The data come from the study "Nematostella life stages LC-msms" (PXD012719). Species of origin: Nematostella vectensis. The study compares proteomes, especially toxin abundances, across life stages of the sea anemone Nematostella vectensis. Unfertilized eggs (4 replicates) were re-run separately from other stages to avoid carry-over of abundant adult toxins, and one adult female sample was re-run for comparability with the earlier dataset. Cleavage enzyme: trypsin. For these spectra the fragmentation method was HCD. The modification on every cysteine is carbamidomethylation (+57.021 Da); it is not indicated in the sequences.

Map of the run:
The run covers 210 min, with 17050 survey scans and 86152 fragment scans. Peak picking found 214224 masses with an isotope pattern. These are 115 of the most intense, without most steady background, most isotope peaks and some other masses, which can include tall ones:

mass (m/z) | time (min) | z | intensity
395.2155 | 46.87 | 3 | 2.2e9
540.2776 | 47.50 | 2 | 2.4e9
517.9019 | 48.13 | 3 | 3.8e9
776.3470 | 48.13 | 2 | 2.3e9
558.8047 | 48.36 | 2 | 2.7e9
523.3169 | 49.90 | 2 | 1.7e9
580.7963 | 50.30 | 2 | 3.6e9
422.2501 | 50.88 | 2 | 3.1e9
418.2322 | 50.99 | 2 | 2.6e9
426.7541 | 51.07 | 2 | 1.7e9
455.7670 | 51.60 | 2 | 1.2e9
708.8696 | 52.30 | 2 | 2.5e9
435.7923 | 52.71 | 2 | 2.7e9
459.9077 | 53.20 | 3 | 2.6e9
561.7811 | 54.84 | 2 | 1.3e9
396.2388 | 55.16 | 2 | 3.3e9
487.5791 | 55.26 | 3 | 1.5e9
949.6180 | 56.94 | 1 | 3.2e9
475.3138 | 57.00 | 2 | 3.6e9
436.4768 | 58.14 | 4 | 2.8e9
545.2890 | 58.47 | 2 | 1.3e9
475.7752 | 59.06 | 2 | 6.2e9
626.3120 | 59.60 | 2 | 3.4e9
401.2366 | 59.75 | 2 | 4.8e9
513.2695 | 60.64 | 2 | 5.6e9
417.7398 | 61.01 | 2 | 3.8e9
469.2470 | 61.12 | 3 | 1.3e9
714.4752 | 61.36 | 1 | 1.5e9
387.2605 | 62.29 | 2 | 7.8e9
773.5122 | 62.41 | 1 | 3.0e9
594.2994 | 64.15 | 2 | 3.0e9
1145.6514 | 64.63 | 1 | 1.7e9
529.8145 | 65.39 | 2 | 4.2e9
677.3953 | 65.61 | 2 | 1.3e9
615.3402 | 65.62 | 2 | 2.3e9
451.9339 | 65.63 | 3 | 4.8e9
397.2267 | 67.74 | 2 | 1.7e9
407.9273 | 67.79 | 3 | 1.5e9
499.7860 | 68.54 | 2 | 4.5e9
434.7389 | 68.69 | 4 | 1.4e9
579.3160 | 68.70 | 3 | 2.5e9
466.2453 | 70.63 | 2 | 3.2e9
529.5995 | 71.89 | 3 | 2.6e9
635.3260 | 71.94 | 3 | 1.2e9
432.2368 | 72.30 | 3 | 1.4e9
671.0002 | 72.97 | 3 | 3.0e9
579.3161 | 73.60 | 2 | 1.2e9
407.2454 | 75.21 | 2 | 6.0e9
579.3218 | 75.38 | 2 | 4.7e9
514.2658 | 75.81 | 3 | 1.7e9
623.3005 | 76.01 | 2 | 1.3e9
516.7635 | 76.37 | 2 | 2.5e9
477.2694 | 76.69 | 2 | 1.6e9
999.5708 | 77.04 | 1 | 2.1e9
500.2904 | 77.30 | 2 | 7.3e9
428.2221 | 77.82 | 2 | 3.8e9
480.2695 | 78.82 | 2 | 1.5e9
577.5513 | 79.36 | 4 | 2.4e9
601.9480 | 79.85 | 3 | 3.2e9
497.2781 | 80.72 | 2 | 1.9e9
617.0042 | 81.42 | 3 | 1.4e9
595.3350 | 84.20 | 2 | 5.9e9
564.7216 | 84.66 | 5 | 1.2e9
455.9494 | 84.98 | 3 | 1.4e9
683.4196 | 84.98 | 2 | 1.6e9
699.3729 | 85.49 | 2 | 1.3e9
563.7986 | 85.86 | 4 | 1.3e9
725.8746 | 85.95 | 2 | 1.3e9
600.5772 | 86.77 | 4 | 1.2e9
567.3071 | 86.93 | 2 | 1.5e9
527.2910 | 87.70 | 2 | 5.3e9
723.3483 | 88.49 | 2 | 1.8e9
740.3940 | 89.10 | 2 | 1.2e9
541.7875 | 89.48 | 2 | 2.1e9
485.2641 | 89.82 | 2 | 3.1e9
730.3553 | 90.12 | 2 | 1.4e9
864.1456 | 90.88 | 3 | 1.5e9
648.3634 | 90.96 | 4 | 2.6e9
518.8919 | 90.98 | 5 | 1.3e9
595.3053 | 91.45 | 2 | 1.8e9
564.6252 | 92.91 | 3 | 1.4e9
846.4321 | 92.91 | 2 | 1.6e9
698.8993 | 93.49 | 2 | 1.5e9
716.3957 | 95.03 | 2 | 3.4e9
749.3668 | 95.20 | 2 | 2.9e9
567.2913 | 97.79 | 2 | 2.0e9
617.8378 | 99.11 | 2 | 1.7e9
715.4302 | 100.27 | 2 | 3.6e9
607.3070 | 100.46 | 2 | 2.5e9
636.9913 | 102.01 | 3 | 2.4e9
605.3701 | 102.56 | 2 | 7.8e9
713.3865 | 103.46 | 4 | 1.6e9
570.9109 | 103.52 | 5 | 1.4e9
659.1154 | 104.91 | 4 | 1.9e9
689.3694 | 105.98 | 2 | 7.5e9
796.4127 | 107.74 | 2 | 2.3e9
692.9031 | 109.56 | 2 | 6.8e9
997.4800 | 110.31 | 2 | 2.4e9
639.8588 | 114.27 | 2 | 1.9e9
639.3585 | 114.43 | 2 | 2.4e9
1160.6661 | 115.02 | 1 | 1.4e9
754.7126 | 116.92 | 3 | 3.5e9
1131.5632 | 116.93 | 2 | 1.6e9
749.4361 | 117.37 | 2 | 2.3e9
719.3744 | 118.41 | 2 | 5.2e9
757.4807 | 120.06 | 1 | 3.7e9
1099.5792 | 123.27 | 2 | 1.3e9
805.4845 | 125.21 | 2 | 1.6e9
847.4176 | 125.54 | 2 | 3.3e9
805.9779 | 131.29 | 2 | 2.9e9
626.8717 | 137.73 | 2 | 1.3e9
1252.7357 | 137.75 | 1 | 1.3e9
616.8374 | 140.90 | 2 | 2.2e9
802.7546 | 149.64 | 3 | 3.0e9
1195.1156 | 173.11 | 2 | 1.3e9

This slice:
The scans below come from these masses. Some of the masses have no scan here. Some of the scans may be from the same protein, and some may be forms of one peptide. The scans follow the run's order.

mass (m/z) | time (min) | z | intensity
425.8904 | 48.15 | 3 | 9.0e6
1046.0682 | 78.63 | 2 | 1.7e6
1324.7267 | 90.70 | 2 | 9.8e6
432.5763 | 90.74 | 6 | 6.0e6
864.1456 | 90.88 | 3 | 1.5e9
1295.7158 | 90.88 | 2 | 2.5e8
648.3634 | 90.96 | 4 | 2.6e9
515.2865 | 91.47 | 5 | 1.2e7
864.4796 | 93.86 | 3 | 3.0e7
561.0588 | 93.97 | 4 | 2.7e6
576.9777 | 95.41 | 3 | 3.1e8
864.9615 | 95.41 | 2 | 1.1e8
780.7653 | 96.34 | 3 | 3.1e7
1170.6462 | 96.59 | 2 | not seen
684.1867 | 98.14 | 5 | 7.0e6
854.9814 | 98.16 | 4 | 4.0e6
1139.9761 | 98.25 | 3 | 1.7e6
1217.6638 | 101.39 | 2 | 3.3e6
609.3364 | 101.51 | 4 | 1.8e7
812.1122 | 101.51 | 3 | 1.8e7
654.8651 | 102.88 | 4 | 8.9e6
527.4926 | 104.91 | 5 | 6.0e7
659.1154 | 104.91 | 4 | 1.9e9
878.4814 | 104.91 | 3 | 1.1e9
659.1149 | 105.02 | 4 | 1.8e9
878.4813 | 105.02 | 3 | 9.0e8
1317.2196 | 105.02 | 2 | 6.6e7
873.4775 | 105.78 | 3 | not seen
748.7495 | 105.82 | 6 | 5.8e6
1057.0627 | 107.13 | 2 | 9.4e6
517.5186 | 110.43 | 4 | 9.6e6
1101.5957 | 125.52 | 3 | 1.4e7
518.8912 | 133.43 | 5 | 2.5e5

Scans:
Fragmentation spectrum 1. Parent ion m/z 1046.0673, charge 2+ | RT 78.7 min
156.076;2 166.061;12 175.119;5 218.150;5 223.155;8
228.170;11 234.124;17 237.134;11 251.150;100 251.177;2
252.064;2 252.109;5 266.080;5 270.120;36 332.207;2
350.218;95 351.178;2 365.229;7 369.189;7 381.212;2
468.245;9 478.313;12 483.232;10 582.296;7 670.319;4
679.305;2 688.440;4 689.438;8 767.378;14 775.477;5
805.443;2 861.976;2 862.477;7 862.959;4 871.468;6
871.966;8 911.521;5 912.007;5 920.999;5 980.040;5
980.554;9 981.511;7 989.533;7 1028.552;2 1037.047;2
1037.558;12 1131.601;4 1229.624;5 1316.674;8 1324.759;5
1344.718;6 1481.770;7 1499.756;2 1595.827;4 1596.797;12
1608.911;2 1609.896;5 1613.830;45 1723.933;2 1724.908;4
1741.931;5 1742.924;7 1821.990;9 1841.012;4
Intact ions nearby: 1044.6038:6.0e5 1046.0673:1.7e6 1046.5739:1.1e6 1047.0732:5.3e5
Best match: LHVKPSISTFTLGQVNVHN
Est. probability: 99%
Matched peaks: {"y2 +HN": 270.120, "y3 +V": 369.189, "y4 +N": 483.232, "y5 +V": 582.296, "y7 +GQ": 767.378, "y9 +TL": 981.511, "y11 +TF": 1229.624, "y12 +S": 1316.674, "y15 +PSI": 1613.830, "y16 +K": 1741.931, "y16++": 871.468, "y17 +V": 1841.012, "y17++": 920.999, "y18++ +H": 989.533, "b2 +LH": 251.150, "b3 +V": 350.218, "b4 +K": 478.313, "b7 +PSI": 775.477, "b12": 1324.759, "b15 +GQV": 1608.911, "b16++ +N": 861.976, "b17++ +V": 911.521, "b18++ +H": 980.040, "y2-H2O": 252.109, "y3-H2O": 351.178, "y14-NH3": 1499.756, "y15-H2O": 1595.827, "y15-NH3": 1596.797, "y16-H2O": 1723.933, "y16-NH3": 1724.908, "y16-NH3++": 862.959, "y17-H2O++": 912.007, "b3-H2O": 332.207, "a2": 223.155, "precursor-NH3++": 1037.558, "int VK": 228.170, "int HV": 237.134, "int HVK": 365.229, "y16++ 13C": 871.966, "y16 13C": 1742.924}

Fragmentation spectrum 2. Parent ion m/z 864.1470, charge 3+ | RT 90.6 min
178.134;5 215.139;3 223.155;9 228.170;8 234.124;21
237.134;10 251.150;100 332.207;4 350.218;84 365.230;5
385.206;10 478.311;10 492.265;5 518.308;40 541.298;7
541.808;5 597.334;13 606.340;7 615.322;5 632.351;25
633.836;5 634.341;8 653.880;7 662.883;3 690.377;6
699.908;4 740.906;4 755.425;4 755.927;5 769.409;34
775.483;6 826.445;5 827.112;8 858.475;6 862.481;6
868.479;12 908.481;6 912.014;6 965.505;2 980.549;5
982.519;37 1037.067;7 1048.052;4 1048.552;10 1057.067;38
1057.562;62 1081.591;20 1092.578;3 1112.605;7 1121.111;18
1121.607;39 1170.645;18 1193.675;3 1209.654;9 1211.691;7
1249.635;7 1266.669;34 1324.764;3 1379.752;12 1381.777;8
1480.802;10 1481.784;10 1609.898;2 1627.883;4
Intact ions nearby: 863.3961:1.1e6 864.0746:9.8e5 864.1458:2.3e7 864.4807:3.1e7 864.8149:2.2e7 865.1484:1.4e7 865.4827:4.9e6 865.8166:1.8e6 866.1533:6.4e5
Compared with scan 1, the neutral mass is about 499.30 Da heavier. Shared peaks include scan 1's b2, b3, b4, b7 and b12. Shifted by that mass: scan 1's y2 to 769.409 (y6 here), y3 to 868.479 (y7 here), y4 to 982.519 (y8 here), y5 to 1081.591 (y9 here), y7 to 1266.669 (y11 here).
Best match: LHVKPSISTFTLGQVNVHNPFVR
Est. probability: 99%
Matched peaks: {"y4": 518.308, "y5 +N": 632.351, "y6 +H": 769.409, "y6++": 385.206, "y7 +V": 868.479, "y8 +N": 982.519, "y9 +V": 1081.591, "y9++": 541.298, "y10 +Q": 1209.654, "y11 +G": 1266.669, "y11++": 633.836, "y12 +L": 1379.752, "y12++": 690.377, "y13 +T": 1480.802, "y13++": 740.906, "y14 +F": 1627.883, "y16++ +ST": 908.481, "y19++ +PSI": 1057.067, "y20++ +K": 1121.111, "y21++ +V": 1170.645, "b2 +LH": 251.150, "b3 +V": 350.218, "b4 +K": 478.311, "b7 +PSI": 775.483, "b11": 1211.691, "b11++": 606.340, "b12 +L": 1324.764, "b12++": 662.883, "b13 +G": 1381.777, "b14++ +Q": 755.425, "b19++": 1037.067, "y5-NH3": 615.322, "y8-NH3": 965.505, "y11-NH3": 1249.635, "y19-H2O++": 1048.052, "y19-NH3++": 1048.552, "y20-NH3++": 1112.605, "b3-H2O": 332.207, "b11-H2O": 1193.675, "b11-H2O++": 597.334, "b12-H2O++": 653.880, "a2": 223.155, "precursor-NH3+++": 858.475, "int TL": 215.139, "int VK": 228.170, "int HV": 237.134, "int HVK": 365.230, "b14++ 13C": 755.927, "y19++ 13C": 1057.562, "y20++ 13C": 1121.607}

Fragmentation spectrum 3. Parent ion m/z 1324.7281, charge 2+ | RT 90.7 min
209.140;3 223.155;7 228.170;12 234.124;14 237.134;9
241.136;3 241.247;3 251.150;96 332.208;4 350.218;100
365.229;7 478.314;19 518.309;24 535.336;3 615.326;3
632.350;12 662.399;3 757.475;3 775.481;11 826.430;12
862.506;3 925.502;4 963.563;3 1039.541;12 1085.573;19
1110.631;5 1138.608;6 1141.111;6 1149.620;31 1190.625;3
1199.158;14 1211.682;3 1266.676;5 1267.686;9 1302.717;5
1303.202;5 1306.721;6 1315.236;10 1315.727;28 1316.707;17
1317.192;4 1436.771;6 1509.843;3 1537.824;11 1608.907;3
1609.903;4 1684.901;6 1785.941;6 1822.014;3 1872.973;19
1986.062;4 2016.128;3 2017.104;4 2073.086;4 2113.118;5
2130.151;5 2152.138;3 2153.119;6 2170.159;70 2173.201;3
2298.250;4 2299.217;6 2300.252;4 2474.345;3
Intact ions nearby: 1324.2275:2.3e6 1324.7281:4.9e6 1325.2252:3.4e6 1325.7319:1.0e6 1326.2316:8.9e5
Best match: no peptide assigned

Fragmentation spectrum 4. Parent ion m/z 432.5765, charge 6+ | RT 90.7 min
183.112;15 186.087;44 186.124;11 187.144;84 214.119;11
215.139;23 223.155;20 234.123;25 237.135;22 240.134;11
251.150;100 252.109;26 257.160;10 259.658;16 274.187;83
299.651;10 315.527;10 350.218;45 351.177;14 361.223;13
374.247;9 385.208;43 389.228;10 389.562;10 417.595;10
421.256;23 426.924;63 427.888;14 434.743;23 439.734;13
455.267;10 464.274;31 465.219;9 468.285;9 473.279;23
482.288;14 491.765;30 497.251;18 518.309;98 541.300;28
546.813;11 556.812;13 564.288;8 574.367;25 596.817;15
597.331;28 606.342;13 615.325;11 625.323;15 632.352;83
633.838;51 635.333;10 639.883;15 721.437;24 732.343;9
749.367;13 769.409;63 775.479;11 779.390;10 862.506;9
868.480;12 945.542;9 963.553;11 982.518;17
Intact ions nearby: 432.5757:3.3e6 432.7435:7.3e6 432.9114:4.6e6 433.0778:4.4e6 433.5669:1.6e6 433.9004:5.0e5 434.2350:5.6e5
The same neutral mass as scan 2, in a different charge state and at about the same time. The peaks in common include scan 2's y4, y5, y6, y6++, y7, y8, y9++ and y11++.
Best match: LHVKPSISTFTLGQVNVHNPFVR
Est. probability: 99%
Matched peaks: {"y2 +VR": 274.187, "y3 +F": 421.256, "y4 +P": 518.309, "y4++": 259.658, "y5 +N": 632.352, "y6 +H": 769.409, "y6++": 385.208, "y7 +V": 868.480, "y7++": 434.743, "y8 +N": 982.518, "y8++": 491.765, "y9++ +V": 541.300, "y11++ +GQ": 633.838, "b2 +LH": 251.150, "b3 +V": 350.218, "b7": 775.479, "b8 +S": 862.506, "b9 +T": 963.553, "b9++": 482.288, "b11++ +FT": 606.342, "y2-NH3": 257.160, "y5-NH3": 615.325, "y10-NH3++": 596.817, "y11-NH3++": 625.323, "b9-H2O": 945.542, "b9-H2O++": 473.279, "b10-H2O++": 546.813, "a2": 223.155, "int GQ": 186.087, "int VN-CO": 186.124, "int TL-CO": 187.144, "int VN": 214.119, "int TL": 215.139, "int HV": 237.135, "int HN": 252.109, "int NVH": 351.177, "int NVHN": 465.219}

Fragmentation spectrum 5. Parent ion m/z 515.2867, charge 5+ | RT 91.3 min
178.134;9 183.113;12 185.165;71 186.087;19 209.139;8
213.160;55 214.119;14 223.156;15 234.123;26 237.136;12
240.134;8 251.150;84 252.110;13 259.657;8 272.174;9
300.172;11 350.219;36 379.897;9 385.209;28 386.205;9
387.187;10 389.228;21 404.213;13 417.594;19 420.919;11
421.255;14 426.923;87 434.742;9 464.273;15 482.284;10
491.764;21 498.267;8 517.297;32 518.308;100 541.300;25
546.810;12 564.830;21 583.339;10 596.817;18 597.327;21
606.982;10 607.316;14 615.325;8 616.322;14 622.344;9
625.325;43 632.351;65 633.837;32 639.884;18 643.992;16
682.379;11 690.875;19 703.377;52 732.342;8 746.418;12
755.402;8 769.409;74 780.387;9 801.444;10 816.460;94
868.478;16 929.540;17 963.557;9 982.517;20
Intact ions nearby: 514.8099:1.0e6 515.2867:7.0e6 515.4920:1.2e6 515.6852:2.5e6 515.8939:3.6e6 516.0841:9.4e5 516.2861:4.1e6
Best match: no peptide assigned

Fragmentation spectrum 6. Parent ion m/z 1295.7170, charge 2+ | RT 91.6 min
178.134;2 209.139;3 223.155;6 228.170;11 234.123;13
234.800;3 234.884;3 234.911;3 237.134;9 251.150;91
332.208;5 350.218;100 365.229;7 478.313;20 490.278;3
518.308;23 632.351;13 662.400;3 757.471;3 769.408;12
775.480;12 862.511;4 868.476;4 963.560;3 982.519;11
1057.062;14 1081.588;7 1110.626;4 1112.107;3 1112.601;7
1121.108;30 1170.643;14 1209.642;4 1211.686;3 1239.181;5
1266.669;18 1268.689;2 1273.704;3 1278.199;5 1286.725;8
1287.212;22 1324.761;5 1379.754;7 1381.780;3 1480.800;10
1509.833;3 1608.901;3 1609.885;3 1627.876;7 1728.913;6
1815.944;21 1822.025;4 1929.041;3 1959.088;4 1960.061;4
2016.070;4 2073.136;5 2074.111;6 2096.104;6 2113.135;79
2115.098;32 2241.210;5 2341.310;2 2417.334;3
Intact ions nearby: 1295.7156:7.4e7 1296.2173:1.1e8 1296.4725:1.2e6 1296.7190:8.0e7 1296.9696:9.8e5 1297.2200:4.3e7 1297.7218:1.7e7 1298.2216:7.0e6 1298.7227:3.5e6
Same neutral mass as scan 2, in a different charge state. Shared peaks include scan 2's y10, y11, y12, y13, y14, y19++, y20++ and y21++.
Best match: LHVKPSISTFTLGQVNVHNPFVR
Est. probability: 99%
Matched peaks: {"y4": 518.308, "y5 +N": 632.351, "y6 +H": 769.408, "y7 +V": 868.476, "y8 +N": 982.519, "y9 +V": 1081.588, "y10 +Q": 1209.642, "y11 +G": 1266.669, "y12 +L": 1379.754, "y13 +T": 1480.800, "y14 +F": 1627.876, "y15 +T": 1728.913, "y16 +S": 1815.944, "y17 +I": 1929.041, "y18 +S": 2016.070, "y19 +P": 2113.135, "y19++": 1057.062, "y20 +K": 2241.210, "y20++": 1121.108, "y21++ +V": 1170.643, "y22++ +H": 1239.181, "b2 +LH": 251.150, "b3 +V": 350.218, "b4 +K": 478.313, "b6 +PS": 662.400, "b7 +I": 775.480, "b8 +S": 862.511, "b9 +T": 963.560, "b10 +F": 1110.626, "b11 +T": 1211.686, "b12 +L": 1324.761, "b13 +G": 1381.780, "b14 +Q": 1509.833, "b15 +V": 1608.901, "b17 +NV": 1822.025, "b18 +H": 1959.088, "b19 +N": 2073.136, "y19-NH3": 2096.104, "y20-H2O++": 1112.107, "y20-NH3++": 1112.601, "b3-H2O": 332.208, "b7-H2O": 757.471, "a2": 223.155, "precursor-NH3++": 1287.212, "int HV-CO": 209.139, "int VK": 228.170, "int HV": 237.134, "int HVK": 365.229}

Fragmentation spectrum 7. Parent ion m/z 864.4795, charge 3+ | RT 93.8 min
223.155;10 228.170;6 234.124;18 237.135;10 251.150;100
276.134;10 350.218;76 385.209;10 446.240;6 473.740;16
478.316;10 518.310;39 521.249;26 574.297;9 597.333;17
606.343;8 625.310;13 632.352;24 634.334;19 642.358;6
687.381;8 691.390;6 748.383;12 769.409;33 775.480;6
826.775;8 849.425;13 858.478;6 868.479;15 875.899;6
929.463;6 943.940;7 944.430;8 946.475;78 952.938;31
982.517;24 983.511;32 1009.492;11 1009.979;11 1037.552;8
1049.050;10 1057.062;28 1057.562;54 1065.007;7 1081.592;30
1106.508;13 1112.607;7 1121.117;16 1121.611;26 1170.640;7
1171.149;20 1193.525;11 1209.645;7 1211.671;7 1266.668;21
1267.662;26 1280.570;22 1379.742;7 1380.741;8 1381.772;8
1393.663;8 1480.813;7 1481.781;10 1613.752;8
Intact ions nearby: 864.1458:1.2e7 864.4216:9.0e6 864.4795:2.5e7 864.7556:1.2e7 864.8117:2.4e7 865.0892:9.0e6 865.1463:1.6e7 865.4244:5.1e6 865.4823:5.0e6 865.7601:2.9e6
Best match: LHVKPSISTFTLGQVNVHNPFVR via the M+1 peak
Est. probability: 85%
Matched peaks: {"y4": 518.310, "y5 +N": 632.352, "y6 +H": 769.409, "y6++": 385.209, "y7 +V": 868.479, "y8 +N": 982.517, "y9 +V": 1081.592, "y10 +Q": 1209.645, "y11 +G": 1266.668, "y12 +L": 1379.742, "y13 +T": 1480.813, "y19++": 1057.062, "y20++ +K": 1121.117, "y21++ +V": 1170.640, "b2 +LH": 251.150, "b3 +V": 350.218, "b4 +K": 478.316, "b7 +PSI": 775.480, "b11": 1211.671, "b11++": 606.343, "b13 +LG": 1381.772, "b13++": 691.390, "y20-NH3++": 1112.607, "b11-H2O++": 597.333, "a2": 223.155, "precursor-NH3+++": 858.478, "int VK": 228.170, "int HV": 237.135, "y8 13C": 983.511, "y19++ 13C": 1057.562, "y20++ 13C": 1121.611, "y21++ 13C": 1171.149, "y11 13C": 1267.662, "y12 13C": 1380.741}

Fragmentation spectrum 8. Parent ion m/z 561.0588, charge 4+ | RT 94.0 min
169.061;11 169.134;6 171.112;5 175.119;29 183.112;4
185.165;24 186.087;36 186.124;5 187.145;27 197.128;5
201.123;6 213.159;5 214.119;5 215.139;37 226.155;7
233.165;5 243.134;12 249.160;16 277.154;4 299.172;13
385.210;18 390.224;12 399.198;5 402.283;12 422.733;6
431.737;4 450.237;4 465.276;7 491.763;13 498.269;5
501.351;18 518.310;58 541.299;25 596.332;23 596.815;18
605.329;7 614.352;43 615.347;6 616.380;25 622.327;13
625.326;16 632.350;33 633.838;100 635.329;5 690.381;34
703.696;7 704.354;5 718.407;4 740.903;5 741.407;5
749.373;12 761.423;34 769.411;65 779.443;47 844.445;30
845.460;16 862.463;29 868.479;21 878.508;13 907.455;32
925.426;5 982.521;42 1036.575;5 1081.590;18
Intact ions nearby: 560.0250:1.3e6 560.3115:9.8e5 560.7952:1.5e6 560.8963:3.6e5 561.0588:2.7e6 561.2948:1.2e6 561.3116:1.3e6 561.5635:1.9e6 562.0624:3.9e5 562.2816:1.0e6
Relative to scan 4, this peptide measures about 349.21 Da lighter. The peaks in common include scan 4's y5, y6, y6++, y7, y8, y8++, y9++ and y11++. Shifted by that mass, divided by the ion's charge: that scan's b9 to 614.352 (b6 here), b11++ to 431.737 (b8++ here).
Best match: KPSISTFTLGQVNVHNPFVR
Est. probability: 99%
Matched peaks: {"y1 +R": 175.119, "y4 +PFV": 518.310, "y5 +N": 632.350, "y6 +H": 769.411, "y6++": 385.210, "y7 +V": 868.479, "y8 +N": 982.521, "y8++": 491.763, "y9 +V": 1081.590, "y9++": 541.299, "y10++ +Q": 605.329, "y11++ +G": 633.838, "y12++ +L": 690.381, "y13++ +T": 740.903, "b2 +KP": 226.155, "b6": 614.352, "b7 +F": 761.423, "b8 +T": 862.463, "b8++": 431.737, "y10-NH3++": 596.815, "y11-NH3++": 625.326, "b8-H2O++": 422.733, "int LG": 171.112, "int SI-H2O": 183.112, "int GQ": 186.087, "int VN-CO": 186.124, "int TL-CO": 187.145, "int TL-H2O": 197.128, "int SI": 201.123, "int VN": 214.119, "int TL": 215.139, "int LGQ": 299.172, "int GQVN": 399.198, "y13++ 13C": 741.407}

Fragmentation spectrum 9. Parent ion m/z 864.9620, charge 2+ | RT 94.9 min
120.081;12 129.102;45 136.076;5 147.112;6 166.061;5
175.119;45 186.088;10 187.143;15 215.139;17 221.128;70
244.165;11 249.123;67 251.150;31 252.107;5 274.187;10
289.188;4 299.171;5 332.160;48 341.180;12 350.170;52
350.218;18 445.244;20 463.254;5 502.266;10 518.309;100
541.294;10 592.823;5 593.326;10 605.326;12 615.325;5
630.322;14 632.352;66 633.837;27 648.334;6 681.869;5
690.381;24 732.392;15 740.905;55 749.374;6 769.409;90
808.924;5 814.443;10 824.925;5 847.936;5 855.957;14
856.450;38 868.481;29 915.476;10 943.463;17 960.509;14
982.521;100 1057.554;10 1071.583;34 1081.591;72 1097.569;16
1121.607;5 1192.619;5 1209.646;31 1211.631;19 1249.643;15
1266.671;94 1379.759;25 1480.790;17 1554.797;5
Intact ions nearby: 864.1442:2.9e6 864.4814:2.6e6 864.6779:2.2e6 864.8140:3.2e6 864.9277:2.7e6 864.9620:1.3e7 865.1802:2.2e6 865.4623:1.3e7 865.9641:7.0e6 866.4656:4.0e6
Relative to scan 8, this peptide measures about 512.30 Da lighter. Shared peaks include that scan's y7, y8, y9, y9++, y10++, y11++, y12++ and y13++. Shifted by that mass: scan 8's b7 to 249.123 (b2 here), b8 to 350.170 (b3 here).
Best match: TFTLGQVNVHNPFVR
Est. probability: 99%
Matched peaks: {"y1 +R": 175.119, "y2 +V": 274.187, "y4 +PF": 518.309, "y5 +N": 632.352, "y6 +H": 769.409, "y7 +V": 868.481, "y8 +N": 982.521, "y9 +V": 1081.591, "y9++": 541.294, "y10 +Q": 1209.646, "y10++": 605.326, "y11 +G": 1266.671, "y11++": 633.837, "y12 +L": 1379.759, "y12++": 690.381, "y13 +T": 1480.790, "y13++": 740.905, "y14++ +F": 814.443, "b2 +TF": 249.123, "b3 +T": 350.170, "b4 +L": 463.254, "b6 +GQ": 648.334, "b9 +VNV": 960.509, "b10 +H": 1097.569, "b14": 1554.797, "y5-NH3": 615.325, "y10-NH3": 1192.619, "y11-NH3": 1249.643, "y12-NH3++": 681.869, "y13-NH3++": 732.392, "b3-H2O": 332.160, "b4-H2O": 445.244, "b5-H2O": 502.266, "b6-H2O": 630.322, "a2": 221.128, "precursor-H2O++": 855.957, "precursor-NH3++": 856.450, "int GQ": 186.088, "int TL-CO": 187.143, "int TL": 215.139, "int HN": 252.107, "int LGQ": 299.171, "immonium F": 120.081}

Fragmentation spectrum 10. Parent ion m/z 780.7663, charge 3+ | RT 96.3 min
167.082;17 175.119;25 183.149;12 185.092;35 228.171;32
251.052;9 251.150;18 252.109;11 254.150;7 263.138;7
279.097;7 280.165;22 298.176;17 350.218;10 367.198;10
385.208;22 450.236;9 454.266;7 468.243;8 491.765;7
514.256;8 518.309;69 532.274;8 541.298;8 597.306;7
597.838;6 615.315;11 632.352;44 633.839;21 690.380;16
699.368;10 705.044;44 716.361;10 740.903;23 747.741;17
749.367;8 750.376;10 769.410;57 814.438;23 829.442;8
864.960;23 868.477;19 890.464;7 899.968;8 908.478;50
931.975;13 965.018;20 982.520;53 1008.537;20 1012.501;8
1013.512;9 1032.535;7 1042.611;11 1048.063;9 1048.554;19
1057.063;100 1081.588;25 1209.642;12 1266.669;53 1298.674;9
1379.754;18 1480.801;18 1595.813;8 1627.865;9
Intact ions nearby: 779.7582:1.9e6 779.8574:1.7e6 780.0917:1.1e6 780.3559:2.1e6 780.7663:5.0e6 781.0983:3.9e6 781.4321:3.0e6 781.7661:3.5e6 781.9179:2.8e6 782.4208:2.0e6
Relative to scan 8, this peptide measures about 99.07 Da heavier. The peaks in common include that scan's y7, y8, y8++, y9, y9++, y11++, y12++ and y13++.
Best match: VKPSISTFTLGQVNVHNPFVR
Est. probability: 99%
Matched peaks: {"y1 +R": 175.119, "y4 +PFV": 518.309, "y5 +N": 632.352, "y6 +H": 769.410, "y6++": 385.208, "y7 +V": 868.477, "y8 +N": 982.520, "y8++": 491.765, "y9 +V": 1081.588, "y9++": 541.298, "y10 +Q": 1209.642, "y11 +G": 1266.669, "y11++": 633.839, "y12 +L": 1379.754, "y12++": 690.380, "y13 +T": 1480.801, "y13++": 740.903, "y14 +F": 1627.865, "y14++": 814.438, "y15++ +T": 864.960, "y16++ +S": 908.478, "y17++ +I": 965.018, "y18++ +S": 1008.537, "y19++ +P": 1057.063, "y19+++": 705.044, "y20+++ +K": 747.741, "b2 +VK": 228.171, "y16-NH3++": 899.968, "y19-H2O++": 1048.063, "y19-NH3++": 1048.554, "b6-NH3++": 298.176, "int PS-H2O": 167.082, "int PS": 185.092, "int HN": 252.109}

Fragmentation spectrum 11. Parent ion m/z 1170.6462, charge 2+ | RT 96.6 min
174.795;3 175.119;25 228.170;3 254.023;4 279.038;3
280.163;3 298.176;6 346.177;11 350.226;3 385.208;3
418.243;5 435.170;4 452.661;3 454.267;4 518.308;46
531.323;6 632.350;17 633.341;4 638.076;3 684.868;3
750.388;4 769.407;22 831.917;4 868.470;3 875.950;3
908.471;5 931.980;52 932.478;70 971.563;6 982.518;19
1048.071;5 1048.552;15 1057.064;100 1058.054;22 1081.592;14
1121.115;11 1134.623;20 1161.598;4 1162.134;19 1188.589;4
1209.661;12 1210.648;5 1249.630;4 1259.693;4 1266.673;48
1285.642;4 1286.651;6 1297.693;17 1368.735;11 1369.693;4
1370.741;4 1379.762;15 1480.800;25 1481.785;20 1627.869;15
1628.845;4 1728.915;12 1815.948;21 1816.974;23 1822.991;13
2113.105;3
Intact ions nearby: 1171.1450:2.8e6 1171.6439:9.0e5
The same neutral mass as scan 10, at another charge and at about the same time. Shared peaks include scan 10's y9, y10, y11, y12, y13, y14, y16++ and y19++.
Best match: VKPSISTFTLGQVNVHNPFVR
Est. probability: 99%
Matched peaks: {"y1 +R": 175.119, "y4 +PFV": 518.308, "y5 +N": 632.350, "y6 +H": 769.407, "y7 +V": 868.470, "y8 +N": 982.518, "y9 +V": 1081.592, "y10 +Q": 1209.661, "y11 +G": 1266.673, "y12 +L": 1379.762, "y13 +T": 1480.800, "y14 +F": 1627.869, "y15 +T": 1728.915, "y16 +S": 1815.948, "y16++": 908.471, "y19 +PSI": 2113.105, "y19++": 1057.064, "y20++ +K": 1121.115, "b2 +VK": 228.170, "b12": 1259.693, "b17": 1822.991, "y11-NH3": 1249.630, "y19-H2O++": 1048.071, "y19-NH3++": 1048.552, "precursor-NH3++": 1162.134, "int PSI-H2O": 280.163, "int PSI": 298.176, "int PSIS": 385.208}

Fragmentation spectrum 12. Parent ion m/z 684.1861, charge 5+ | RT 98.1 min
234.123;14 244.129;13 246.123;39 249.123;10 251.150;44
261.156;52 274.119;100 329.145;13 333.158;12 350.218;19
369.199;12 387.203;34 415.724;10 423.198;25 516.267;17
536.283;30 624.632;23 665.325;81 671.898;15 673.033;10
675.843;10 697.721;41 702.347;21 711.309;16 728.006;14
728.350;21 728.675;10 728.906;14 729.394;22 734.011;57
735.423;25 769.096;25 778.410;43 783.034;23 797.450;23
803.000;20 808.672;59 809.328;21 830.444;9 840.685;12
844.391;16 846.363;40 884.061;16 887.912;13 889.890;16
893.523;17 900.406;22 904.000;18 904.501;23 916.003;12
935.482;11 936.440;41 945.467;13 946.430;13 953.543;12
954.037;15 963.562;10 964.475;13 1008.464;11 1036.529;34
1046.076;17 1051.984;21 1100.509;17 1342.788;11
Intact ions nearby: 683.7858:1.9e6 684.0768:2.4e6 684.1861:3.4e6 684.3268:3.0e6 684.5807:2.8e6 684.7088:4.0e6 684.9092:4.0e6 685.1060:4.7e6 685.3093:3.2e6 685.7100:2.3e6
Best match: LHVKPSISTFTLGQVNVHNPFVRVGVLVDNK via the M+2 peak
Est. probability: 90%
Matched peaks: {"y2 +NK": 261.156, "y12": 1342.788, "y12++": 671.898, "y13++ +N": 728.906, "y14++ +H": 797.450, "y16++ +NV": 904.000, "y17++ +V": 953.543, "y19++ +GQ": 1046.076, "y19+++": 697.721, "y20+++ +L": 735.423, "y21+++ +T": 769.096, "b2 +LH": 251.150, "b3 +V": 350.218, "b9": 963.562, "y2-NH3": 244.129, "int VDN": 329.145, "y16++ 13C": 904.501, "y17++ 13C": 954.037}

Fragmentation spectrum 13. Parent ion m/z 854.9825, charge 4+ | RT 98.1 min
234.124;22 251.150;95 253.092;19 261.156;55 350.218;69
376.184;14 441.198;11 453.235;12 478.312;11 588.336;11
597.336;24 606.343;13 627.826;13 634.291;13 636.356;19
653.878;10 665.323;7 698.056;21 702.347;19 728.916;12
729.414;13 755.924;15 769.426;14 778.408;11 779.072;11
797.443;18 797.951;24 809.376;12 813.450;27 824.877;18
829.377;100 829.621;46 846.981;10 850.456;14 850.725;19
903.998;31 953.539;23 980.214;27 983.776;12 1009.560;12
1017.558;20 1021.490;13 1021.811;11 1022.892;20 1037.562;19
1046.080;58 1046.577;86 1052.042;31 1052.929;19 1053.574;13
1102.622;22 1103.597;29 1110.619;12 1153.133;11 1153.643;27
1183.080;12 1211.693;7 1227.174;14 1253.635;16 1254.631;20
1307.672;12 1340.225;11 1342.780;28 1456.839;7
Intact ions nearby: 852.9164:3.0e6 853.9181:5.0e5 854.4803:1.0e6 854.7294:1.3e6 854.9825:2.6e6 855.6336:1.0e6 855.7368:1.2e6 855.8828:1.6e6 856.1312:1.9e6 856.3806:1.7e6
Best match: LHVKPSISTFTLGQVNVHNPFVRVGVLVDNK via the M+2 peak
Est. probability: 98%
Matched peaks: {"y2 +NK": 261.156, "y3 +D": 376.184, "y5 +LV": 588.336, "y12": 1342.780, "y13 +N": 1456.839, "y13++": 728.916, "y14++ +H": 797.443, "y15++ +V": 846.981, "y16++ +N": 903.998, "y17++ +V": 953.539, "y18++ +Q": 1017.558, "y19++ +G": 1046.080, "y20++ +L": 1102.622, "y21++ +T": 1153.133, "b2 +LH": 251.150, "b3 +V": 350.218, "b4 +K": 478.312, "b10": 1110.619, "b11 +T": 1211.693, "b11++": 606.343, "y19-NH3++": 1037.562, "b11-H2O++": 597.336, "b12-H2O++": 653.878, "y13++ 13C": 729.414, "y14++ 13C": 797.951, "y19++ 13C": 1046.577, "y21++ 13C": 1153.643}

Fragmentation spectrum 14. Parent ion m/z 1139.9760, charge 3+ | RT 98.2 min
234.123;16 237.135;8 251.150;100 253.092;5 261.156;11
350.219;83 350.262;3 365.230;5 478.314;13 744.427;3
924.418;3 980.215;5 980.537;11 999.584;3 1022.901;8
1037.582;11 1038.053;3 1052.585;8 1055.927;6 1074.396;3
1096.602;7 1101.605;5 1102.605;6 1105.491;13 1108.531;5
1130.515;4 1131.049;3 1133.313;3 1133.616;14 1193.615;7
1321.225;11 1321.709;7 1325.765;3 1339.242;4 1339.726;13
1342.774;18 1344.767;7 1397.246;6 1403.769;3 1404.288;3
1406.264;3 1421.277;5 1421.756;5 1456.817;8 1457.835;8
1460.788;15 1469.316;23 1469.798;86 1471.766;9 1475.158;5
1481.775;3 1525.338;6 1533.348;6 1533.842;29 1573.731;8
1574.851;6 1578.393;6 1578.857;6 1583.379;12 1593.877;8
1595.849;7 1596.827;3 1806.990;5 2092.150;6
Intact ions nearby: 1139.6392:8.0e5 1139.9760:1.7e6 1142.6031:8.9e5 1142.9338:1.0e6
Best match: LHVKPSISTFTLGQ(deam)VNVHNPFVRVGVLVDNK via the M+2 peak
Est. probability: 60%
Also possible: LHVKPSISTFTLGQVN(deam)VHNPFVRVGVLVDNK via the M+2 peak 25%
Matched peaks for the leading candidate: {"y2 +NK": 261.156, "y7": 744.427, "y9 +RV": 999.584, "y12 +PFV": 1342.774, "y13 +N": 1456.817, "y14 +H": 1593.877, "y16 +NV": 1806.990, "y19 +GQ(deam)V": 2092.150, "y24++": 1321.225, "y26++ +SI": 1421.277, "y27++ +P": 1469.798, "y28++ +K": 1533.842, "y28+++": 1022.901, "y29++ +V": 1583.379, "y29+++": 1055.927, "y30+++ +H": 1101.605, "b2 +LH": 251.150, "b3 +V": 350.219, "b4 +K": 478.314, "b18++": 980.537, "b29++": 1578.393, "y12-NH3": 1325.765, "y19-H2O++": 1037.582, "y19-NH3++": 1038.053, "y27-H2O++": 1460.788, "y28-NH3++": 1525.338, "y29-NH3++": 1574.851, "b26-NH3++": 1406.264, "precursor-H2O+++": 1133.313, "precursor-NH3+++": 1133.616, "int HV": 237.135, "int HVK": 365.230}

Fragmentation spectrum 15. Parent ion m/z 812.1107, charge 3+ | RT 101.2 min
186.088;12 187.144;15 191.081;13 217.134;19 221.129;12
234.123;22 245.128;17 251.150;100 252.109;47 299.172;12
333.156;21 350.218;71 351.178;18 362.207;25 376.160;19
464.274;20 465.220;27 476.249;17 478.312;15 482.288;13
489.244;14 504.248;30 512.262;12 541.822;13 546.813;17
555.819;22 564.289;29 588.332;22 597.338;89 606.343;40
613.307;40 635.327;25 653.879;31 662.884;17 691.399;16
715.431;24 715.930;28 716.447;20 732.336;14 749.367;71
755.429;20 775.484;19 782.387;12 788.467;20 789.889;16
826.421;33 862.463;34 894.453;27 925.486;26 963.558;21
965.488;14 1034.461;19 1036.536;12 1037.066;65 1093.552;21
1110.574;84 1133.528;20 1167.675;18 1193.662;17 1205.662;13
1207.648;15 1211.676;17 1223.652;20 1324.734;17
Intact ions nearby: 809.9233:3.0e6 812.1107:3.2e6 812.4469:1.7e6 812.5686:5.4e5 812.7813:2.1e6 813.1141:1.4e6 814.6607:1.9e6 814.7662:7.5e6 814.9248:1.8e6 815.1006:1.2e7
Relative to scan 4, this peptide measures about 156.11 Da lighter. Recurring here: that scan's b2, b3, b7, b9, b9++ and b11++. Moved by the same mass: scan 4's y4 to 362.207 (y3 here), y5 to 476.249 (y4 here), y6 to 613.307 (y5 here), y8 to 826.421 (y7 here).
Best match: LHVKPSISTFTLGQVNVHNPFV
Est. probability: 99%
Matched peaks: {"y3 +PFV": 362.207, "y4 +N": 476.249, "y5 +H": 613.307, "y7 +NV": 826.421, "y8 +V": 925.486, "y10 +GQ": 1110.574, "y11 +L": 1223.652, "b2 +LH": 251.150, "b3 +V": 350.218, "b4 +K": 478.312, "b7 +PSI": 775.484, "b9 +ST": 963.558, "b9++": 482.288, "b10++ +F": 555.819, "b11 +T": 1211.676, "b11++": 606.343, "b12++ +L": 662.884, "b13++ +G": 691.399, "b14++ +Q": 755.429, "b19++": 1037.066, "y10-NH3": 1093.552, "b10-H2O++": 546.813, "b11-H2O": 1193.662, "b11-H2O++": 597.338, "b12-H2O++": 653.879, "int GQ": 186.088, "int PF-CO": 217.134, "int PF": 245.128, "int HN": 252.109, "int LGQ": 299.172, "int NVH": 351.178, "int NVHN": 465.220}

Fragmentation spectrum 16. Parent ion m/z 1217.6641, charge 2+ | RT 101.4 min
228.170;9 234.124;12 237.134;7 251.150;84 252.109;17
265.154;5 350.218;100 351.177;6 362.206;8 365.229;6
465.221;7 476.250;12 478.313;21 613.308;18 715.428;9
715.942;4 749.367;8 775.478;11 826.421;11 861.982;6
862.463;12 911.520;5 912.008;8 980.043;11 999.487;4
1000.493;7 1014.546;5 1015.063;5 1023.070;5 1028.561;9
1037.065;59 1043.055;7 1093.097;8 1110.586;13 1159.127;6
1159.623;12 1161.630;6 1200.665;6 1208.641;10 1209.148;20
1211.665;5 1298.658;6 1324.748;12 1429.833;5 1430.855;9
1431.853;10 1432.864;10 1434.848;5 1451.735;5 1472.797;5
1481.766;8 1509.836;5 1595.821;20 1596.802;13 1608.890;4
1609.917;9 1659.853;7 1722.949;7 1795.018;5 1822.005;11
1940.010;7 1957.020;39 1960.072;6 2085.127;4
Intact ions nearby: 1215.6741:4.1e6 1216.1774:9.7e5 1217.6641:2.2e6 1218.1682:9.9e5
The same neutral mass as scan 15, at another charge and at about the same time. Shared peaks include scan 15's b4, b7, b11, b19++, y3, y4, y5 and y7.
Best match: LHVKPSISTFTLGQVNVHNPFV
Est. probability: 99%
Matched peaks: {"y2 +FV": 265.154, "y3 +P": 362.206, "y4 +N": 476.250, "y5 +H": 613.308, "y7 +NV": 826.421, "y15": 1659.853, "y18 +PSI": 1957.020, "y19 +K": 2085.127, "y19++": 1043.055, "b2 +LH": 251.150, "b3 +V": 350.218, "b4 +K": 478.313, "b7 +PSI": 775.478, "b11": 1211.665, "b12 +L": 1324.748, "b14 +GQ": 1509.836, "b15 +V": 1608.890, "b16 +N": 1722.949, "b16++": 861.982, "b17 +V": 1822.005, "b17++": 911.520, "b18++ +H": 980.043, "b19++ +N": 1037.065, "b21++ +PF": 1159.127, "y18-NH3": 1940.010, "b19-NH3++": 1028.561, "precursor-H2O++": 1208.641, "precursor-NH3++": 1209.148, "int VK": 228.170, "int HV": 237.134, "int HN": 252.109, "int NVH": 351.177, "int HVK": 365.229, "int NVHN": 465.221, "b21++ 13C": 1159.623}

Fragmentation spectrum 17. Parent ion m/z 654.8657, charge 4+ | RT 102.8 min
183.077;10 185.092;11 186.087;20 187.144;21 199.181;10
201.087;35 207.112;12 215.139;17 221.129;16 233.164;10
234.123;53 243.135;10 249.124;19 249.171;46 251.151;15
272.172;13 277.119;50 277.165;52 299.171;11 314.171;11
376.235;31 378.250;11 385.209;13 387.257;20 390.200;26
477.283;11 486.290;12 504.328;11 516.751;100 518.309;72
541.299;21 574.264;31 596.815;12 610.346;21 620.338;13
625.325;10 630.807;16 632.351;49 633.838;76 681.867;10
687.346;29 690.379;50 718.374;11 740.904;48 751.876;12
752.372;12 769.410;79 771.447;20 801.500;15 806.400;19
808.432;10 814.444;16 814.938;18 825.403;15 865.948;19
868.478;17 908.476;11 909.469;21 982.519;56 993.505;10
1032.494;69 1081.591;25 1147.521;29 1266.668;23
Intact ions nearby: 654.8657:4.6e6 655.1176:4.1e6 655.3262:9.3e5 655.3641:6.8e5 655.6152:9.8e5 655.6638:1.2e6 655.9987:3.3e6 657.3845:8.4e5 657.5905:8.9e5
Against scan 6, this peptide measures about 26.01 Da heavier. Shared peaks include that scan's y4, y5, y6, y7, y8, y9 and y11. Moved by the same mass: scan 6's b2 to 277.165, b3 to 376.235, b4 to 504.328, b7 to 801.500.
Best match: (+26)-LHVKPSISTFTLGQVNVHNPFVR
Est. probability: 65%
Matched peaks: {"y4": 518.309, "y5 +N": 632.351, "y6 +H": 769.410, "y6++": 385.209, "y7 +V": 868.478, "y8 +N": 982.519, "y9 +V": 1081.591, "y9++": 541.299, "y11 +GQ": 1266.668, "y11++": 633.838, "y12++ +L": 690.379, "y13++ +T": 740.904, "y14++ +F": 814.444, "y16++ +ST": 908.476, "b2 +(+26)-LH": 277.165, "b3 +V": 376.235, "b4 +K": 504.328, "b7 +PSI": 801.500, "y10-NH3++": 596.815, "y11-NH3++": 625.325, "y12-NH3++": 681.867, "b9-H2O++": 486.290, "b11-H2O++": 610.346, "a2": 249.171, "int PS": 185.092, "int GQ": 186.087, "int TL-CO": 187.144, "int TL": 215.139, "int TF-CO": 221.129, "int TF": 249.124, "int LGQ": 299.171, "y14++ 13C": 814.938}

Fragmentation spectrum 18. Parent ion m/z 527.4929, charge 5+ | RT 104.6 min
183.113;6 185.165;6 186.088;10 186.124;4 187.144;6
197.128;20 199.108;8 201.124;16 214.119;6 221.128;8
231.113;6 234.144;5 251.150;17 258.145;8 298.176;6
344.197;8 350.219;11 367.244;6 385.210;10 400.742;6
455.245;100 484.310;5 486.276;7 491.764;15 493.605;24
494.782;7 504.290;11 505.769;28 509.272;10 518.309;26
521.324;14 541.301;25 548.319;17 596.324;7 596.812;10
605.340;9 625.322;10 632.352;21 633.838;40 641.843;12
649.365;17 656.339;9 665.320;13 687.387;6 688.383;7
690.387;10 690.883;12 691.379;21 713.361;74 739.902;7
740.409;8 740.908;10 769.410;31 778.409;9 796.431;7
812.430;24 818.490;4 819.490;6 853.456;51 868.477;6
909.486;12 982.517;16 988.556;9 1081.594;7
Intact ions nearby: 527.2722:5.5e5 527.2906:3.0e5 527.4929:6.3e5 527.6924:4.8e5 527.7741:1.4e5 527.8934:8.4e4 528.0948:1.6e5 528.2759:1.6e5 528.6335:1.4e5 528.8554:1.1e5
Relative to scan 6, the neutral mass is about 43.01 Da heavier. The peaks in common include that scan's b2, b3, y4, y5, y6, y7, y8 and y9. Shifted by that mass: that scan's b4 to 521.324, b7 to 818.490.
Best match: LHVK(carb)PSISTFTLGQVNVHNPFVR
Est. probability: 90%
Matched peaks: {"y4": 518.309, "y5 +N": 632.352, "y6 +H": 769.410, "y6++": 385.210, "y7 +V": 868.477, "y8 +N": 982.517, "y8++": 491.764, "y9 +V": 1081.594, "y9++": 541.301, "y11++ +GQ": 633.838, "y12++ +L": 690.387, "y13++ +T": 740.908, "b2 +LH": 251.150, "b3 +V": 350.219, "b4 +K(carb)": 521.324, "b7 +PSI": 818.490, "y10-NH3++": 596.812, "y11-NH3++": 625.322, "b4-NH3": 504.290, "b6-H2O": 687.387, "b6-NH3": 688.383, "b6-H2O++": 344.197, "b7-H2O++": 400.742, "b9-H2O": 988.556, "b9-H2O++": 494.782, "int PSI": 298.176, "y12++ 13C": 690.883}

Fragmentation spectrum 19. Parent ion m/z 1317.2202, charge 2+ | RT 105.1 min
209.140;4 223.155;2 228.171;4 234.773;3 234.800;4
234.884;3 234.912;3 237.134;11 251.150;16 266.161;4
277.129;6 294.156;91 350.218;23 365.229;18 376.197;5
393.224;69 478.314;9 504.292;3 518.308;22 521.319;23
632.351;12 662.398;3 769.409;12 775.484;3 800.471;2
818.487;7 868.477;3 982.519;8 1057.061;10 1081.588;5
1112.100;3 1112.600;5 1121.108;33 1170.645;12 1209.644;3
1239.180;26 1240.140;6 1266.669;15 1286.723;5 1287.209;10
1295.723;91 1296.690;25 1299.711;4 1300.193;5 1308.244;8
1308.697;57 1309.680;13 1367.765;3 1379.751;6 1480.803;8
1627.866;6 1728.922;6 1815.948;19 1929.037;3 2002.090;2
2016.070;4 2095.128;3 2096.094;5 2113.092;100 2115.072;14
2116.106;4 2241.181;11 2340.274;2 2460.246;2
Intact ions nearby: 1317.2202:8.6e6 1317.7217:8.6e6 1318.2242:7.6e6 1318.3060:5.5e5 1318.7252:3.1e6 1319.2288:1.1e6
The same neutral mass as scan 18, at another charge. A modification may sit on another residue here, which would move the fragments between the two sites. Recurring here: scan 18's b4, b7, y4, y5, y6, y7, y8 and y9.
Best match: (carb)-LHVKPSISTFTLGQVNVHNPFVR
Est. probability: 90%
Matched peaks: {"y4": 518.308, "y5 +N": 632.351, "y6 +H": 769.409, "y7 +V": 868.477, "y8 +N": 982.519, "y9 +V": 1081.588, "y10 +Q": 1209.644, "y11 +G": 1266.669, "y12 +L": 1379.751, "y13 +T": 1480.803, "y14 +F": 1627.866, "y15 +T": 1728.922, "y16 +S": 1815.948, "y17 +I": 1929.037, "y18 +S": 2016.070, "y19++ +P": 1057.061, "y20++ +K": 1121.108, "y21 +V": 2340.274, "y21++": 1170.645, "y22++ +H": 1239.180, "b2 +(carb)-LH": 294.156, "b3 +V": 393.224, "b4 +K": 521.319, "b7 +PSI": 818.487, "b12": 1367.765, "b18": 2002.090, "y19-NH3": 2096.094, "y20-H2O++": 1112.100, "y20-NH3++": 1112.600, "b4-NH3": 504.292, "b7-H2O": 800.471, "a2": 266.161, "a3": 365.229, "precursor-NH3++": 1308.697, "int HV-CO": 209.140, "int VK": 228.171, "int HV": 237.134}

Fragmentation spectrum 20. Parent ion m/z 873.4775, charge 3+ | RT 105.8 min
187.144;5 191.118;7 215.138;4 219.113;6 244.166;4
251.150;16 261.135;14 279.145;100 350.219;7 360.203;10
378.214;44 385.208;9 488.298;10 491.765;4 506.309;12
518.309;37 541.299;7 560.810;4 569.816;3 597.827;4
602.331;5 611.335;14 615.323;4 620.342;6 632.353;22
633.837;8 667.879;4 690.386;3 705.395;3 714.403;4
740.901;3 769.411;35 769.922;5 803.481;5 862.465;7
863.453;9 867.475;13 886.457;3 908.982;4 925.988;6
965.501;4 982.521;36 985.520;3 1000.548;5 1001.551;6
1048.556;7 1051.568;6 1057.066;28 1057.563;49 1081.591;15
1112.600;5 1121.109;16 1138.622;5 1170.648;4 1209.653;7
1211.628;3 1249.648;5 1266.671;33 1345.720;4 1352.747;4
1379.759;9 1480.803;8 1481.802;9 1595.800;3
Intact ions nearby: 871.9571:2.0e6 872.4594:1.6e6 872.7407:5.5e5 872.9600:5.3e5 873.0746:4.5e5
Relative to scan 6, this peptide measures about 27.99 Da heavier. Shared peaks include scan 6's y9, y10, y11, y12, y13, y19++, y20++ and y21++. Shifted by that mass: that scan's b2 to 279.145, b3 to 378.214, b4 to 506.309, b6 to 690.386, b7 to 803.481.
Best match: (fo)-LHVKPSISTFTLGQVNVHNPFVR
Est. probability: 85%
Matched peaks: {"y4": 518.309, "y5 +N": 632.353, "y6 +H": 769.411, "y6++": 385.208, "y8 +NV": 982.521, "y8++": 491.765, "y9 +V": 1081.591, "y9++": 541.299, "y10 +Q": 1209.653, "y11 +G": 1266.671, "y11++": 633.837, "y12 +L": 1379.759, "y13 +T": 1480.803, "y13++": 740.901, "y19++": 1057.066, "y20++ +K": 1121.109, "y21++ +V": 1170.648, "b2 +(fo)-LH": 279.145, "b3 +V": 378.214, "b4 +K": 506.309, "b6 +PS": 690.386, "b7 +I": 803.481, "b10 +STF": 1138.622, "b10++": 569.816, "b11++ +T": 620.342, "b12 +L": 1352.747, "b13++ +G": 705.395, "y5-NH3": 615.323, "y8-NH3": 965.501, "y11-NH3": 1249.648, "y19-NH3++": 1048.556, "y20-NH3++": 1112.600, "b2-H2O": 261.135, "b3-H2O": 360.203, "b4-H2O": 488.298, "b10-H2O++": 560.810, "b11-H2O++": 611.335, "b12-H2O++": 667.879, "b18-NH3++": 985.520, "a2": 251.150, "a3": 350.219, "precursor-H2O+++": 867.475, "int TL-CO": 187.144, "int TL": 215.138, "y19++ 13C": 1057.563, "y13 13C": 1481.802}

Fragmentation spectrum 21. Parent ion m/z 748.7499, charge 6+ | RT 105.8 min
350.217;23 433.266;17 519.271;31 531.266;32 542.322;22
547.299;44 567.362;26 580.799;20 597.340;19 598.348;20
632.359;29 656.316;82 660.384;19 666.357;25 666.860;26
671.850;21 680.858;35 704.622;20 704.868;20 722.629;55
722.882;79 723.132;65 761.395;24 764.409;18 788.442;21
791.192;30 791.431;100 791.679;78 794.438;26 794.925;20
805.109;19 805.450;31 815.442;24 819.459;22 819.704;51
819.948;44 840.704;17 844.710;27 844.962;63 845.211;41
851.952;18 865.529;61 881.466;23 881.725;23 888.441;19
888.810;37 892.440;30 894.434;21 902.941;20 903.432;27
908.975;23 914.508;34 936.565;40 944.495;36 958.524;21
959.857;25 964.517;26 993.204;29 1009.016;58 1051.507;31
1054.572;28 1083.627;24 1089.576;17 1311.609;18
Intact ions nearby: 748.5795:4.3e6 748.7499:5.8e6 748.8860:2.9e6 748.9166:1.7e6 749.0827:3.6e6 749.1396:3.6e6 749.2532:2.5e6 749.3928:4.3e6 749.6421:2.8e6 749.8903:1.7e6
Best match: LHVKPSISTFTLGQVNVHNPFVRVGVLVDNKMQMRPWLK via the M+2 peak
Est. probability: 50%
Matched peaks: {"y7": 958.524, "y8 +M": 1089.576, "y10++ +NK": 666.357, "y20+++": 805.109, "y22+++ +HN": 888.810, "y24+++ +NV": 959.857, "y27+++ +GQV": 1054.572, "b3 +LHV": 350.217, "y12-H2O++": 764.409, "b10-NH3++": 547.299, "b11-H2O++": 597.340, "y10++ 13C": 666.860, "y20+++ 13C": 805.450}

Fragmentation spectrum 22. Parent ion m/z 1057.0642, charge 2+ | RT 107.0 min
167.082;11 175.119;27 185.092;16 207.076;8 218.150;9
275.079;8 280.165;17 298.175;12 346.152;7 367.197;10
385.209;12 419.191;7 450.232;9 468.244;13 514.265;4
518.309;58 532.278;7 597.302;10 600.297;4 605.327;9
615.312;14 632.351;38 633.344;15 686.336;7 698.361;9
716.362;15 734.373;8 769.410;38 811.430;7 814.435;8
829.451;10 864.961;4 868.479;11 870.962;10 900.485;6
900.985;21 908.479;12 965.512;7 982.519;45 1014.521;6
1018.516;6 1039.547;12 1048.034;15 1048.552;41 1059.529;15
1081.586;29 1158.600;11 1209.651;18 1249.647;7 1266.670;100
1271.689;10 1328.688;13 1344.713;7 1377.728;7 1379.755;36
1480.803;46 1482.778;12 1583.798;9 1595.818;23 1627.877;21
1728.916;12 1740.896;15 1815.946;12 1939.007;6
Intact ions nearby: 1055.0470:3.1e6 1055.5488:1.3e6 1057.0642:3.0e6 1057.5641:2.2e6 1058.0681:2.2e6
Relative to scan 8, the neutral mass is about 128.09 Da lighter. Shared peaks include scan 8's y1, y4, y5, y6, y7, y8, y9 and y10++. Moved by the same mass: that scan's b8 to 734.373 (b7 here).
Best match: PSISTFTLGQVNVHNPFVR
Est. probability: 99%
Matched peaks: {"y1 +R": 175.119, "y4 +PFV": 518.309, "y5 +N": 632.351, "y6 +H": 769.410, "y7 +V": 868.479, "y8 +N": 982.519, "y9 +V": 1081.586, "y10 +Q": 1209.651, "y10++": 605.327, "y11 +G": 1266.670, "y12 +L": 1379.755, "y13 +T": 1480.803, "y14 +F": 1627.877, "y14++": 814.435, "y15 +T": 1728.916, "y15++": 864.961, "y16 +S": 1815.946, "y16++": 908.479, "b2 +PS": 185.092, "b3 +I": 298.175, "b4 +S": 385.209, "b7 +TFT": 734.373, "b13": 1344.713, "b15 +HN": 1595.818, "b18 +PFV": 1939.007, "y11-NH3": 1249.647, "b2-H2O": 167.082, "b3-H2O": 280.165, "b4-H2O": 367.197, "b5-H2O": 468.244, "b6-H2O": 615.312, "b7-H2O": 716.362, "b8-H2O": 829.451, "b10-H2O": 1014.521, "precursor-NH3++": 1048.552}

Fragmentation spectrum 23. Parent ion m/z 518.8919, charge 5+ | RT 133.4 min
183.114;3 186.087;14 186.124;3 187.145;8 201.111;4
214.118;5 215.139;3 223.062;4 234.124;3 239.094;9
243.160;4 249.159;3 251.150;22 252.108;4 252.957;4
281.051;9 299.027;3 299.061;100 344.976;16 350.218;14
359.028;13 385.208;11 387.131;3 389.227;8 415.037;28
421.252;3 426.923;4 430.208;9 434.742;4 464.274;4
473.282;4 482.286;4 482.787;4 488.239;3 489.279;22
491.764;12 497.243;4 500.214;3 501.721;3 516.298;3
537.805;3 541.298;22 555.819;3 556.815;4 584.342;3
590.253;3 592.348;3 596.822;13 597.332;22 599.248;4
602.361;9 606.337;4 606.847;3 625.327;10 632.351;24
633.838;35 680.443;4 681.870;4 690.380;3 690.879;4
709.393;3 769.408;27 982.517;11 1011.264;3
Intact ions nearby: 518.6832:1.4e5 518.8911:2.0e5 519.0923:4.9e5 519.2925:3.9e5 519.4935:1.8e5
The same neutral mass as scan 6, in a different charge state, but 42 min later. The peaks in common include scan 6's b2, b3, y5, y6 and y8.
Best match: LHVKPSISTFTLGQVNVHNPFVR
Est. probability: 99%
Matched peaks: {"y3 +FVR": 421.252, "y5 +NP": 632.351, "y6 +H": 769.408, "y6++": 385.208, "y7++ +V": 434.742, "y8 +N": 982.517, "y8++": 491.764, "y9++ +V": 541.298, "y11++ +GQ": 633.838, "y12++ +L": 690.380, "b2 +LH": 251.150, "b3 +V": 350.218, "b9++": 482.286, "b10++ +F": 555.819, "b11++ +T": 606.337, "y11-NH3++": 625.327, "y12-NH3++": 681.870, "b9-H2O++": 473.282, "b11-H2O++": 597.332, "int GQ": 186.087, "int VN-CO": 186.124, "int TL-CO": 187.145, "int VN": 214.118, "int TL": 215.139, "int HN": 252.108, "b9++ 13C": 482.787, "y12++ 13C": 690.879}

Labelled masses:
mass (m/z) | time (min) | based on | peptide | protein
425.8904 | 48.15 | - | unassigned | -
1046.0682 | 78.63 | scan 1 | LHVKPSISTFTLGQVNVHN | Vitellogenin (A7S177)
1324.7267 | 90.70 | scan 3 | unassigned | -
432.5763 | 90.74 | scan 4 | LHVKPSISTFTLGQVNVHNPFVR | Vitellogenin (A7S177)
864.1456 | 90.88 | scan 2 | LHVKPSISTFTLGQVNVHNPFVR | Vitellogenin (A7S177)
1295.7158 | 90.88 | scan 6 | LHVKPSISTFTLGQVNVHNPFVR | Vitellogenin (A7S177)
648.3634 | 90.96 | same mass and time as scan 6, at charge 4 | LHVKPSISTFTLGQVNVHNPFVR | Vitellogenin (A7S177)
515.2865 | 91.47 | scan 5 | unassigned | -
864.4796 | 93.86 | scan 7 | LHVKPSISTFTLGQVNVHNPFVR via the M+1 peak | Vitellogenin (A7S177)
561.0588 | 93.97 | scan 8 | KPSISTFTLGQVNVHNPFVR | Vitellogenin (A7S177)
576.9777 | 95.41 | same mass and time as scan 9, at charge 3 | TFTLGQVNVHNPFVR | Vitellogenin (A7S177)
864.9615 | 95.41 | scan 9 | TFTLGQVNVHNPFVR | Vitellogenin (A7S177)
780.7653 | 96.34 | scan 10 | VKPSISTFTLGQVNVHNPFVR | Vitellogenin (A7S177)
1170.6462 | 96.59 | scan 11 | VKPSISTFTLGQVNVHNPFVR | Vitellogenin (A7S177)
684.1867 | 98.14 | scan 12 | LHVKPSISTFTLGQVNVHNPFVRVGVLVDNK via the M+2 peak | Vitellogenin (A7S177)
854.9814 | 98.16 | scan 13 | LHVKPSISTFTLGQVNVHNPFVRVGVLVDNK via the M+2 peak | Vitellogenin (A7S177)
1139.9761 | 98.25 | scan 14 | LHVKPSISTFTLGQ(deam)VNVHNPFVRVGVLVDNK via the M+2 peak (uncertain) | Vitellogenin (A7S177)
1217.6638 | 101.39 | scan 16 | LHVKPSISTFTLGQVNVHNPFV | Vitellogenin (A7S177)
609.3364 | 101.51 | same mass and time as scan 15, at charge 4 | LHVKPSISTFTLGQVNVHNPFV | Vitellogenin (A7S177)
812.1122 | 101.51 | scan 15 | LHVKPSISTFTLGQVNVHNPFV | Vitellogenin (A7S177)
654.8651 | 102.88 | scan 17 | (+26)-LHVKPSISTFTLGQVNVHNPFVR (uncertain) | Vitellogenin (A7S177), if the peptide is right
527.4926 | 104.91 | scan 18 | LHVK(carb)PSISTFTLGQVNVHNPFVR | Vitellogenin (A7S177)
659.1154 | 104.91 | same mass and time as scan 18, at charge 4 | LHVK(carb)PSISTFTLGQVNVHNPFVR | Vitellogenin (A7S177)
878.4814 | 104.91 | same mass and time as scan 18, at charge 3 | LHVK(carb)PSISTFTLGQVNVHNPFVR | Vitellogenin (A7S177)
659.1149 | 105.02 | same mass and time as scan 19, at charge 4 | (carb)-LHVKPSISTFTLGQVNVHNPFVR | Vitellogenin (A7S177)
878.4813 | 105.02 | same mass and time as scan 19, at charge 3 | (carb)-LHVKPSISTFTLGQVNVHNPFVR | Vitellogenin (A7S177)
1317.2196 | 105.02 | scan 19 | (carb)-LHVKPSISTFTLGQVNVHNPFVR | Vitellogenin (A7S177)
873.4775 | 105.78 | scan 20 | (fo)-LHVKPSISTFTLGQVNVHNPFVR | Vitellogenin (A7S177)
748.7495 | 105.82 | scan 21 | LHVKPSISTFTLGQVNVHNPFVRVGVLVDNKMQMRPWLK via the M+2 peak (uncertain) | Vitellogenin (A7S177), if the peptide is right
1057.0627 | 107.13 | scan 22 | PSISTFTLGQVNVHNPFVR | Vitellogenin (A7S177)
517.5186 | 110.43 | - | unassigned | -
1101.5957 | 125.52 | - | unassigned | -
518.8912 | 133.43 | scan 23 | LHVKPSISTFTLGQVNVHNPFVR | Vitellogenin (A7S177)

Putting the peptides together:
- Scans 1, 2, 4, 6, 7, 8, 9, 10, 11, 12, 13, 14, 15, 16, 18, 19, 20, 22 and 23: 8 peptides of Vitellogenin (NEMVEDRAFT_v1g205229, A7S177). These scans cover residues 956-986 of its 1488 residues. Scans 17 and 21 may belong here too.